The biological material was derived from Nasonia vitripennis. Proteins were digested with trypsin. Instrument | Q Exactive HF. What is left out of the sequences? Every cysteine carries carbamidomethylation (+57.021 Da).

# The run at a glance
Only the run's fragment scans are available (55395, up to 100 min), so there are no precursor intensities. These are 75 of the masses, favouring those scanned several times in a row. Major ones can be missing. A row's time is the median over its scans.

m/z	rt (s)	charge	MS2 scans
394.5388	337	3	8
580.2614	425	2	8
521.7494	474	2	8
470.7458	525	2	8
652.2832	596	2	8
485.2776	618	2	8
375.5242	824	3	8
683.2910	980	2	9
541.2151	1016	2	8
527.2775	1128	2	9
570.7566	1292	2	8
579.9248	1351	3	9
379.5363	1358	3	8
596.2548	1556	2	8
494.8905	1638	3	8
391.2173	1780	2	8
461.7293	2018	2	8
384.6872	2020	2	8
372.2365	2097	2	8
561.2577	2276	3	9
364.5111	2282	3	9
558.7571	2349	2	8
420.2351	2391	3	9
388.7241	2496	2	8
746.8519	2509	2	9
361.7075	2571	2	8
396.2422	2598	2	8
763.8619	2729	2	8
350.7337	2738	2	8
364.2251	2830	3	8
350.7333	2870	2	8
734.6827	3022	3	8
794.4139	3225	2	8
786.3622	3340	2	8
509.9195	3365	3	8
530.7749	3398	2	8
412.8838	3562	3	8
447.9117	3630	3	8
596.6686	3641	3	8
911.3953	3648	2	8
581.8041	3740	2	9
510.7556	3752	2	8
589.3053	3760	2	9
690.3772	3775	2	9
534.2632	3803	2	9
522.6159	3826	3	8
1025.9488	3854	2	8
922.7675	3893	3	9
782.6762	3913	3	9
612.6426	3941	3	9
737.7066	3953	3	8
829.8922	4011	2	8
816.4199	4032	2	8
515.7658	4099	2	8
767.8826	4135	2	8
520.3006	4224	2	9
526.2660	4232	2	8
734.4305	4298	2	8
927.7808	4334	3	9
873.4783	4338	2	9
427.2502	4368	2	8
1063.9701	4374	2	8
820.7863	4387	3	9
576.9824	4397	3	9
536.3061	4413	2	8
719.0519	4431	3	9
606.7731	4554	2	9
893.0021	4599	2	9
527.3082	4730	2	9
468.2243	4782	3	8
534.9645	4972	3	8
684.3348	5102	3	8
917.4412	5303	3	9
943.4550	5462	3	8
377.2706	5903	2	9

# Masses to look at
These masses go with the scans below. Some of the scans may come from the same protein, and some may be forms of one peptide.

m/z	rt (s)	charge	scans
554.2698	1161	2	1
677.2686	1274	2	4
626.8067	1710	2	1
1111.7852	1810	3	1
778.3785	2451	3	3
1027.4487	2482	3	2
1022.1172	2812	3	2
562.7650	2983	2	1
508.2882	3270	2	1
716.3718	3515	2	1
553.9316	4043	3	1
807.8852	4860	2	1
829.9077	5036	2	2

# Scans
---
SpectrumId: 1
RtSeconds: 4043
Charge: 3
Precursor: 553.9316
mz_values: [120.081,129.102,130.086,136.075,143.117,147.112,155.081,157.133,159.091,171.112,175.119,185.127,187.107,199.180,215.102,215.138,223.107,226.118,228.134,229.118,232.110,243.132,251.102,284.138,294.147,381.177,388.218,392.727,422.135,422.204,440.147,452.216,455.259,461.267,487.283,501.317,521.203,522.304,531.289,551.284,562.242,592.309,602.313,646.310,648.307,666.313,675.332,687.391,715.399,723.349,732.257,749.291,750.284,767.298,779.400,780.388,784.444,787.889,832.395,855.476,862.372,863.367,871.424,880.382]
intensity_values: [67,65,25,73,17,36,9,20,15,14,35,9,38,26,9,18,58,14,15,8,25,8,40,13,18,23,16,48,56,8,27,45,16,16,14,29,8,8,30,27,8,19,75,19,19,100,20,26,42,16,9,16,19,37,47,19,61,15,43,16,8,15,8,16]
Matches: unidentified
Several fragments fit a peptide of similar m/z: EYM[Oxidation]VNNLIDVASM[Oxidation]K (3+, m/z 553.60): 147.11 [y1], 294.15 [y2], 381.18 [y3], 440.15 [b3], 452.22 [y4], 551.28 [y5], 666.31 [y6], 767.30 [b6], 779.40 [y7], 880.38 [b7]

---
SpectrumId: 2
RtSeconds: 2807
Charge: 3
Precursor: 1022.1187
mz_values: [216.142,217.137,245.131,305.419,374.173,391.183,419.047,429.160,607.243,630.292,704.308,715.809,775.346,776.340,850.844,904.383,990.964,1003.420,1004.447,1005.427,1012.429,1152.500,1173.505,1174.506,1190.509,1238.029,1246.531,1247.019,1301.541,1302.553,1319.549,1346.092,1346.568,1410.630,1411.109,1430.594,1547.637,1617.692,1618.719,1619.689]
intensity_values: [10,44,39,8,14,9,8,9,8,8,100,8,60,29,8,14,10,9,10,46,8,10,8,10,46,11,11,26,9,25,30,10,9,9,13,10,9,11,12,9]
Matches:
#1 LMEAQGISSTHEDFAQEGQTEAPSEDEK (0.90)
Assigned peaks: 217.14 [a2], 245.13 [b2], 374.17 [b3], 391.18 [y3], 429.16 [PSED internal], 630.29 [b6], 704.31 [y6], 715.81 [y13-NH3++], 775.35 [y7], 904.38 [y8], 1005.43 [y9], 1173.51 [y11-NH3], 1174.51 [y11-NH3 iso1], 1190.51 [y11], 1238.03 [y23-NH3++], 1246.53 [y23++], 1301.54 [y12-H2O], 1302.55 [y12-NH3], 1319.55 [y12], 1346.09 [y25++], 1410.63 [y26++], 1430.59 [y13-NH3], 1617.69 [b15]

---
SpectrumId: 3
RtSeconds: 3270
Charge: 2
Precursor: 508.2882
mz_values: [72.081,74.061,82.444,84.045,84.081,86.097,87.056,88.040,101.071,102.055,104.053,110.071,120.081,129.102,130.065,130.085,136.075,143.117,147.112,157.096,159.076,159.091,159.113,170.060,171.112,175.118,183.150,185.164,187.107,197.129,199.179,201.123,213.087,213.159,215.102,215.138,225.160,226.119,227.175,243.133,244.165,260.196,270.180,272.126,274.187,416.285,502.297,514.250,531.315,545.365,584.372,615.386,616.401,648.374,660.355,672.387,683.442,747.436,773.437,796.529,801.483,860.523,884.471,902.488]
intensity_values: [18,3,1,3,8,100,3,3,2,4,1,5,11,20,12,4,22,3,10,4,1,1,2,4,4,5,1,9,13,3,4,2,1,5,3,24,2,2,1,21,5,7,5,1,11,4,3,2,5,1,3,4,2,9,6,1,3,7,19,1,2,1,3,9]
Matches:
#1 IELEDGVLK (0.99)
Assigned peaks: 72.08 [immonium V], 84.05 [immonium E-H2O], 84.08 [immonium K-NH3], 86.10 [immonium L/I], 88.04 [immonium D], 102.06 [immonium E], 129.10 [y1-H2O], 130.09 [y1-NH3], 147.11 [y1], 185.16 [VL-CO internal], 213.16 [VL internal], 215.14 [a2], 243.13 [b2], 260.20 [y2], 272.13 [DGV internal], 416.29 [y4], 531.32 [y5], 660.36 [y6], 773.44 [y7], 884.47 [y8-H2O], 902.49 [y8]
Probably co-isolated: GVIVAM[Oxidation]GILK (2+, m/z 508.81): 157.10 [b2], 270.18 [b3], 648.37 [y6], 747.44 [y7], 860.52 [y8]

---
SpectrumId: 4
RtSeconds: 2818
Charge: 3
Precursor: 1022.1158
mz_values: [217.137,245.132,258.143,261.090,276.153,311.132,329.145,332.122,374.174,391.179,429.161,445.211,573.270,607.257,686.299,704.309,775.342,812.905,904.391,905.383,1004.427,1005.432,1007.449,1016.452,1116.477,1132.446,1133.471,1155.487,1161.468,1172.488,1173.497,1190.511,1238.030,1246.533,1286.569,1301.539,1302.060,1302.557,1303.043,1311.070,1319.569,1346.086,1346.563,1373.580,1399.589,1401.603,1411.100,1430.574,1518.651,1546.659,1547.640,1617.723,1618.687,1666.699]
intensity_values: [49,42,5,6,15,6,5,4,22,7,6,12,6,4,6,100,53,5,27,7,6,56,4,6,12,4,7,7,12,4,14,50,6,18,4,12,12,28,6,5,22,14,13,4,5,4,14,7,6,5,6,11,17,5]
The same precursor as scan 2 and at about the same time. Shared peaks include that scan's y6, y7, y8, y9, y11, y12, y23++ and y25++.
Matches:
#1 LMEAQGISSTHEDFAQEGQTEAPSEDEK (0.99)
Assigned peaks: 217.14 [a2], 245.13 [b2], 258.14 [y2-H2O], 261.09 [ME internal], 276.15 [y2], 311.13 [EAQ-H2O internal], 329.15 [EAQ internal], 374.17 [b3], 391.18 [y3], 429.16 [PSED internal], 445.21 [b4], 573.27 [b5], 607.26 [y5], 686.30 [y6-H2O], 704.31 [y6], 775.34 [y7], 904.39 [y8], 1005.43 [y9], 1016.45 [parent-NH3+++], 1116.48 [y10-NH3], 1161.47 [y21++], 1172.49 [y11-H2O], 1173.50 [y11-NH3], 1190.51 [y11], 1238.03 [y23-NH3++], 1246.53 [y23++], 1301.54 [y12-H2O], 1302.06 [y24-NH3++], 1302.56 [y24-NH3++ iso1], 1319.57 [y12], 1346.09 [y25++], 1401.60 [y26-H2O++], 1430.57 [y13-NH3], 1518.65 [y14], 1546.66 [b14], 1617.72 [b15]

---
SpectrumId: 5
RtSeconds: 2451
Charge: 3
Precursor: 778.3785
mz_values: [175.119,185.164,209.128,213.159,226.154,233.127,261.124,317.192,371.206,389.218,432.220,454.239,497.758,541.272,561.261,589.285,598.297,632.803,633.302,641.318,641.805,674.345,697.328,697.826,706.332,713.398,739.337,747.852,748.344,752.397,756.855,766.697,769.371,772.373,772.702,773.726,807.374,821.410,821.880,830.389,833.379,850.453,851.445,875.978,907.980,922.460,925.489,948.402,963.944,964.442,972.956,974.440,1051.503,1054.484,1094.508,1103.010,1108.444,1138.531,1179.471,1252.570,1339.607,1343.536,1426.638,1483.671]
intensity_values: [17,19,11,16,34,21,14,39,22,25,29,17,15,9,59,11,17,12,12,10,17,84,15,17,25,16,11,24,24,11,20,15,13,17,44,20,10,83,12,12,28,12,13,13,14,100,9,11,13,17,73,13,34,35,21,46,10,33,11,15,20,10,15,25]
Matches:
#1 KPYPINHGSSNSETFLEDAAR (0.99)
Assigned peaks: 175.12 [y1], 209.13 [b2-NH3], 226.15 [b2], 233.13 [PY-CO internal], 261.12 [PY internal], 317.19 [y3], 371.21 [b3-H2O], 389.22 [b3], 432.22 [y4], 454.24 [b8++], 497.76 [b9++], 541.27 [b10++], 561.26 [y5], 589.29 [b11-H2O++], 598.30 [b11++], 632.80 [b12-H2O++], 633.30 [b12-NH3++], 641.81 [b12++], 674.35 [y6], 697.33 [b13-H2O++], 697.83 [b13-H2O++ iso1], 706.33 [b13++], 713.40 [b6], 747.85 [b14-H2O++], 748.34 [b14-NH3++], 756.86 [b14++], 772.37 [parent-H2O+++], 772.70 [parent-NH3+++], 821.41 [y7], 821.88 [b15-NH3++], 830.39 [b15++], 850.45 [b7], 922.46 [y8], 963.94 [y18-H2O++], 964.44 [y18-NH3++], 972.96 [y18++], 1051.50 [y9], 1054.48 [y19++], 1103.01 [y20++], 1138.53 [y10], 1252.57 [y11], 1339.61 [y12], 1426.64 [y13], 1483.67 [y14]

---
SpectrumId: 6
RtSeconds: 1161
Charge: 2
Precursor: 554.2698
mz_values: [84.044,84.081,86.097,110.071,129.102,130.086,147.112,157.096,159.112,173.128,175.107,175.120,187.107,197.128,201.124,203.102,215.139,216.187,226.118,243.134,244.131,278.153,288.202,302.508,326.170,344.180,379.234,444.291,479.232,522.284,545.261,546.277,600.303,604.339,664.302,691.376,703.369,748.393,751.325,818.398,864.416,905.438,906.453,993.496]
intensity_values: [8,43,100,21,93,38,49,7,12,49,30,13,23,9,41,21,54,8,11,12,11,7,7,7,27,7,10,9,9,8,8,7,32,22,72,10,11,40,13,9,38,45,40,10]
Matches:
#1 DKLLDECSK (0.20)
#2 KDSESDLWK (0.15)
Assigned peaks for the first candidate: 84.04 [immonium E-H2O], 84.08 [immonium K-NH3], 86.10 [immonium L/I], 129.10 [y1-H2O], 130.09 [y1-NH3], 147.11 [y1], 226.12 [b2-H2O], 244.13 [b2], 545.26 [parent-H2O++], 751.33 [y6], 864.42 [y7]

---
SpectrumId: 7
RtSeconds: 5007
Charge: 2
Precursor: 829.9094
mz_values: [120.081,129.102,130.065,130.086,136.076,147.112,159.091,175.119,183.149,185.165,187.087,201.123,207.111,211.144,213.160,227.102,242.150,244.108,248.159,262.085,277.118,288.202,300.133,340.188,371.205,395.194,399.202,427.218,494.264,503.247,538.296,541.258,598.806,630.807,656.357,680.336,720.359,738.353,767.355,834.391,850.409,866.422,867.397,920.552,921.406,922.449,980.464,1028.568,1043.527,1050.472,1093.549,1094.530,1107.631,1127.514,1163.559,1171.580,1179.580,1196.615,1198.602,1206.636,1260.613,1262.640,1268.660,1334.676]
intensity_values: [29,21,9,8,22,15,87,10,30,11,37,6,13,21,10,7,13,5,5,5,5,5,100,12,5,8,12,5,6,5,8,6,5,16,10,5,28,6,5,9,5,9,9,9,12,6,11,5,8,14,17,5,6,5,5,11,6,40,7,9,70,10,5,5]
Matches:
#1 [Acetyl]-AWVPLESNPEVM[Oxidation]TK (0.99)
Assigned peaks: 129.10 [y1-H2O], 130.09 [y1-NH3], 147.11 [y1], 159.09 [immonium W], 183.15 [PL-CO internal], 211.14 [PL internal], 227.10 [PE internal], 248.16 [y2], 300.13 [b2], 340.19 [PLE internal], 371.21 [a3], 395.19 [y3], 399.20 [b3], 427.22 [PLES internal], 494.26 [y4], 541.26 [PLESN internal], 598.81 [y11-CH4SO++], 630.81 [y11++], 656.36 [y6-CH4SO], 680.34 [y12++], 720.36 [y6], 834.39 [y7], 1050.47 [y9], 1163.56 [y10], 1196.62 [y11-CH4SO], 1260.61 [y11]

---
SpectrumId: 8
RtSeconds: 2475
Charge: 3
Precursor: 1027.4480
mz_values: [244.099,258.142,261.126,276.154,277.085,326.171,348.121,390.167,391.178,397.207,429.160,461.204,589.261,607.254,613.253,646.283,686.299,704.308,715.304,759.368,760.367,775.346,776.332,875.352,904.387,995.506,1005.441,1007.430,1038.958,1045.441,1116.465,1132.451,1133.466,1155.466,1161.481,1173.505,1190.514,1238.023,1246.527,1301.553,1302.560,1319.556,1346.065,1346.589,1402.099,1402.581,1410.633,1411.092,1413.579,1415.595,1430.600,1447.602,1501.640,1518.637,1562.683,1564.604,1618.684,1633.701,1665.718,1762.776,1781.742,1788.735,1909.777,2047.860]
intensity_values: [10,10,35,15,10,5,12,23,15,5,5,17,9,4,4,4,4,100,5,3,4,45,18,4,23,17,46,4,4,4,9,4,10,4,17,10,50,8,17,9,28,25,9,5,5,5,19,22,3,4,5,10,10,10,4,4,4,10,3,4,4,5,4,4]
Against scan 2, this peptide measures about 15.99 Da heavier. Recurring here: scan 2's y6, y7, y8, y9, y11, y12, y23++ and y25++. Moved by the same mass: that scan's b2 to 261.13, b3 to 390.17, b6 to 646.28, b15 to 1633.70.
Matches:
#1 LM[Oxidation]EAQGISSTHEDFAQEGQTEAPSEDEK (0.99)
Assigned peaks: 258.14 [y2-H2O], 261.13 [b2], 276.15 [y2], 277.09 [M[Oxidation]E internal], 326.17 [b3-CH4SO], 348.12 [M[Oxidation]EA internal], 390.17 [b3], 391.18 [y3], 397.21 [b4-CH4SO], 429.16 [PSED internal], 461.20 [b4], 589.26 [b5], 607.25 [y5], 646.28 [b6], 686.30 [y6-H2O], 704.31 [y6], 715.30 [y13-H2O++], 759.37 [b7], 775.35 [y7], 904.39 [y8], 1005.44 [y9], 1116.47 [y10-NH3], 1161.48 [y21++], 1190.51 [y11], 1238.02 [y23-NH3++], 1246.53 [y23++], 1301.55 [y12-H2O], 1319.56 [y12], 1346.07 [y25++], 1402.10 [y26-NH3++], 1415.60 [b13], 1430.60 [y13-NH3], 1447.60 [y13], 1501.64 [y14-NH3], 1518.64 [y14], 1562.68 [b14], 1633.70 [b15], 1665.72 [y15], 1909.78 [y17]

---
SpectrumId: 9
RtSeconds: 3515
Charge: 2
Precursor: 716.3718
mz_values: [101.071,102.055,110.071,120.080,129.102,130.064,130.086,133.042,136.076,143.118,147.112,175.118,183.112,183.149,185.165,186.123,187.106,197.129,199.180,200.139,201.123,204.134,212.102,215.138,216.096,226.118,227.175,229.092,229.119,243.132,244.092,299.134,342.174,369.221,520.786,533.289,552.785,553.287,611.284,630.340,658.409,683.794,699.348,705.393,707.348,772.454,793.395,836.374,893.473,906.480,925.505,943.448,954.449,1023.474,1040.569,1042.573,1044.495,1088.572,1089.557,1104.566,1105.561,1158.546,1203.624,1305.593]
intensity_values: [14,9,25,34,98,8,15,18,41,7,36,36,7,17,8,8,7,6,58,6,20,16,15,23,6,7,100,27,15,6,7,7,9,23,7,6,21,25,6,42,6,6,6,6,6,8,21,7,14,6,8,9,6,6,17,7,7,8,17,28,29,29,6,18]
Matches: unassigned

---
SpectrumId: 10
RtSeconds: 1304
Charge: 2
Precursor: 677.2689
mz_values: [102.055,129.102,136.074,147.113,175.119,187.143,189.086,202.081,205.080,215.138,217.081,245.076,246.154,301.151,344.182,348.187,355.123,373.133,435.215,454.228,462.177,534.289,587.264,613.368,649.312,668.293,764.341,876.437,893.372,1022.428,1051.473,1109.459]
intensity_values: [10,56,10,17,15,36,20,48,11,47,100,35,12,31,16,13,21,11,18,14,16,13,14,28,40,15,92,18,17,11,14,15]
Matches: no peptide assigned

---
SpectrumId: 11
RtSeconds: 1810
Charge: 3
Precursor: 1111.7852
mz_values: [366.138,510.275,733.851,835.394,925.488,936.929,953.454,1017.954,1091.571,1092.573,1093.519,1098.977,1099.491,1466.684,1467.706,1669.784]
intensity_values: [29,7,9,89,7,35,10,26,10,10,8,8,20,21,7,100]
Matches: no peptide assigned

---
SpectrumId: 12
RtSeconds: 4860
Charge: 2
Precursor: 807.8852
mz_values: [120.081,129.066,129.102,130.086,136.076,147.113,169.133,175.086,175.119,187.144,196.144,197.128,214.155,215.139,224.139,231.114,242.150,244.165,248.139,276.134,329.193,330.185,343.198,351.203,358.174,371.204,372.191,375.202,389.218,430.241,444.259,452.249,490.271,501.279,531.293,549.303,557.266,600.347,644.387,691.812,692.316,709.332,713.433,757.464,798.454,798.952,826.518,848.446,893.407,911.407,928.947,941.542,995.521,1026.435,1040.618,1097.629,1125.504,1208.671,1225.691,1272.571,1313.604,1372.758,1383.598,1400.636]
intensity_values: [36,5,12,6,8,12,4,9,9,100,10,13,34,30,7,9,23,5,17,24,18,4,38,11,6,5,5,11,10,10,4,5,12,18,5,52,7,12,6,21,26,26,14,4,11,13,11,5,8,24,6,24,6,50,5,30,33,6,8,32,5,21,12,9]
Matches: none found

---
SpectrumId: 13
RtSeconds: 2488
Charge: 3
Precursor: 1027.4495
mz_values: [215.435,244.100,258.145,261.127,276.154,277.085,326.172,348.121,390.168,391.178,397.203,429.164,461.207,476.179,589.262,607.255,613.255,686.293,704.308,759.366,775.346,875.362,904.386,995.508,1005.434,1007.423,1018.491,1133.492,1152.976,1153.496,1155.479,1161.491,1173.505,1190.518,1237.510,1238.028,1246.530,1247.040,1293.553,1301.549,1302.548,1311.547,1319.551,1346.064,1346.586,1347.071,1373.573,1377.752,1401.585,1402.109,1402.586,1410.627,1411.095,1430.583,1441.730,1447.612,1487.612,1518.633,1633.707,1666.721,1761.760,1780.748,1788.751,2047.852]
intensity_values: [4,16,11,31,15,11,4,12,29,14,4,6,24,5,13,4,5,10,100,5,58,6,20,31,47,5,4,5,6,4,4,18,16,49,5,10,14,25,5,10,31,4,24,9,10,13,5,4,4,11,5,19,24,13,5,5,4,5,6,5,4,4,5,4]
Same precursor as scan 8 and at about the same time. Shared peaks include that scan's y9, y11, y12, y13, y14, y21++, y23++ and y25++.
Matches:
#1 LM[Oxidation]EAQGISSTHEDFAQEGQTEAPSEDEK (0.99)
Assigned peaks: 258.15 [y2-H2O], 261.13 [b2], 276.15 [y2], 277.09 [M[Oxidation]E internal], 326.17 [b3-CH4SO], 348.12 [M[Oxidation]EA internal], 390.17 [b3], 391.18 [y3], 397.20 [b4-CH4SO], 461.21 [b4], 476.18 [M[Oxidation]EAQ internal], 589.26 [b5], 607.26 [y5], 686.29 [y6-H2O], 704.31 [y6], 759.37 [b7], 775.35 [y7], 904.39 [y8], 1005.43 [y9], 1133.49 [y10], 1152.98 [y21-NH3++], 1153.50 [b21++], 1161.49 [y21++], 1173.51 [y11-NH3], 1190.52 [y11], 1237.51 [y23-H2O++], 1238.03 [y23-NH3++], 1246.53 [y23++], 1247.04 [y23++ iso1], 1301.55 [y12-H2O], 1302.55 [y12-NH3], 1319.55 [y12], 1346.06 [y25++], 1401.59 [y26-H2O++], 1402.11 [y26-NH3++], 1430.58 [y13-NH3], 1447.61 [y13], 1518.63 [y14], 1633.71 [b15], 1761.76 [b16], 1780.75 [y16]

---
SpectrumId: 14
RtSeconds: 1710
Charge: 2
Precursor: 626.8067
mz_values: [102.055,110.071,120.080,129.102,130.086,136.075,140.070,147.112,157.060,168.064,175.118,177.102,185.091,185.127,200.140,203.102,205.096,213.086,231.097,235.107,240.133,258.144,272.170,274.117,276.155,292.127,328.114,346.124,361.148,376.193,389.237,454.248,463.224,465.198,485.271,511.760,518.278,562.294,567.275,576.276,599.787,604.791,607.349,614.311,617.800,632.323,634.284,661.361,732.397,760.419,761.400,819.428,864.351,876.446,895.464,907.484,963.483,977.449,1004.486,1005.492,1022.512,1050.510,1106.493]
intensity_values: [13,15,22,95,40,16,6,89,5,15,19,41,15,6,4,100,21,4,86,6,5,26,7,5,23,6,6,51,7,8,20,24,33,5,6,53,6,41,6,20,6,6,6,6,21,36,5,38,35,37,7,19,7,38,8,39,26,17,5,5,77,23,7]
Matches:
#1 TEDFKNELEK (0.99)
Assigned peaks: 102.06 [immonium E], 120.08 [immonium F], 129.10 [y1-H2O], 130.09 [y1-NH3], 147.11 [y1], 203.10 [a2], 213.09 [b2-H2O], 231.10 [b2], 258.14 [y2-H2O], 276.16 [y2], 328.11 [b3-H2O], 346.12 [b3], 389.24 [y3], 454.25 [y7++], 485.27 [KNEL internal], 511.76 [y8++], 518.28 [y4], 567.28 [y9-H2O++], 576.28 [y9++], 614.31 [y5-H2O], 617.80 [parent-H2O++], 632.32 [y5], 760.42 [y6], 907.48 [y7], 977.45 [b8], 1005.49 [y8-NH3], 1022.51 [y8], 1106.49 [b9]

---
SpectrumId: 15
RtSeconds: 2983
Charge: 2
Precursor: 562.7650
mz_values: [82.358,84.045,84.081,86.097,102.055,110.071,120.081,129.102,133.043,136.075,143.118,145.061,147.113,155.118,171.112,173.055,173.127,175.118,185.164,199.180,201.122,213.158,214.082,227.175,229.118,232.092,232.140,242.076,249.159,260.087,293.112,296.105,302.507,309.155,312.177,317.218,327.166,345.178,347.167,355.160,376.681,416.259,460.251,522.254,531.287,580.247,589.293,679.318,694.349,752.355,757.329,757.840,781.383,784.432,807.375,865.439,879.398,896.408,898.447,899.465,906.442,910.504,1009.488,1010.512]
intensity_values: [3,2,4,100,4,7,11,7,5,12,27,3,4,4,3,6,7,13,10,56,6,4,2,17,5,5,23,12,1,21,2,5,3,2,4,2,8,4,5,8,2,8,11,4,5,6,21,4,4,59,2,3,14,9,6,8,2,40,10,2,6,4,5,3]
Matches:
#1 DGSIYELDGR (0.99)
Assigned peaks: 84.05 [immonium E-H2O], 86.10 [immonium L/I], 102.06 [immonium E], 136.08 [immonium Y], 145.06 [a2], 173.06 [b2], 173.13 [SI-CO internal], 175.12 [y1], 201.12 [SI internal], 229.12 [LD internal], 232.09 [a3], 232.14 [y2], 242.08 [b3-H2O], 260.09 [b3], 293.11 [YE internal], 347.17 [y3], 355.16 [b4-H2O], 376.68 [y6++], 460.25 [y4], 589.29 [y5], 752.36 [y6], 865.44 [y7], 1009.49 [y9]
Probably co-isolated: LLDSYDLQR (2+, m/z 561.79): 227.18 [b2], 416.26 [y3], 531.29 [y4], 694.35 [y5], 781.38 [y6], 896.41 [y7]

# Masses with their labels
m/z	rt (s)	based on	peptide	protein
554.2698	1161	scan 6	DKLLDECSK (only a guess)	-
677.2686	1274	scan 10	unknown	-
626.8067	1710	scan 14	TEDFKNELEK	Ubiquitin carboxyl-terminal hydrolase (A0A7M7TE66)
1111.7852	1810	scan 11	unknown	-
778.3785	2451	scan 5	KPYPINHGSSNSETFLEDAAR	Ubiquitin carboxyl-terminal hydrolase (A0A7M7TE66)
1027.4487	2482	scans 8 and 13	LM[Oxidation]EAQGISSTHEDFAQEGQTEAPSEDEK	Ubiquitin carboxyl-terminal hydrolase (A0A7M7TE66)
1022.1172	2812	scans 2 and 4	LMEAQGISSTHEDFAQEGQTEAPSEDEK	Ubiquitin carboxyl-terminal hydrolase (A0A7M7TE66)
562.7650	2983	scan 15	DGSIYELDGR	Ubiquitin carboxyl-terminal hydrolase (A0A7M7TE66)
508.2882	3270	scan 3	IELEDGVLK	Ubiquitin carboxyl-terminal hydrolase (A0A7M7TE66)
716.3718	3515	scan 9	unknown	-
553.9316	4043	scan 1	unknown	-
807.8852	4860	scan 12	unknown	-
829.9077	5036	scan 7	[Acetyl]-AWVPLESNPEVM[Oxidation]TK	Ubiquitin carboxyl-terminal hydrolase (A0A7M7TE66)

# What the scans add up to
- Scans 2, 3, 4, 5, 7, 8, 13, 14 and 15: 6 peptides of Ubiquitin carboxyl-terminal hydrolase (100118820, A0A7M7TE66). These scans cover residues 2-15, 59-68, 107-115, 133-160 and 172-202 of its 226 residues.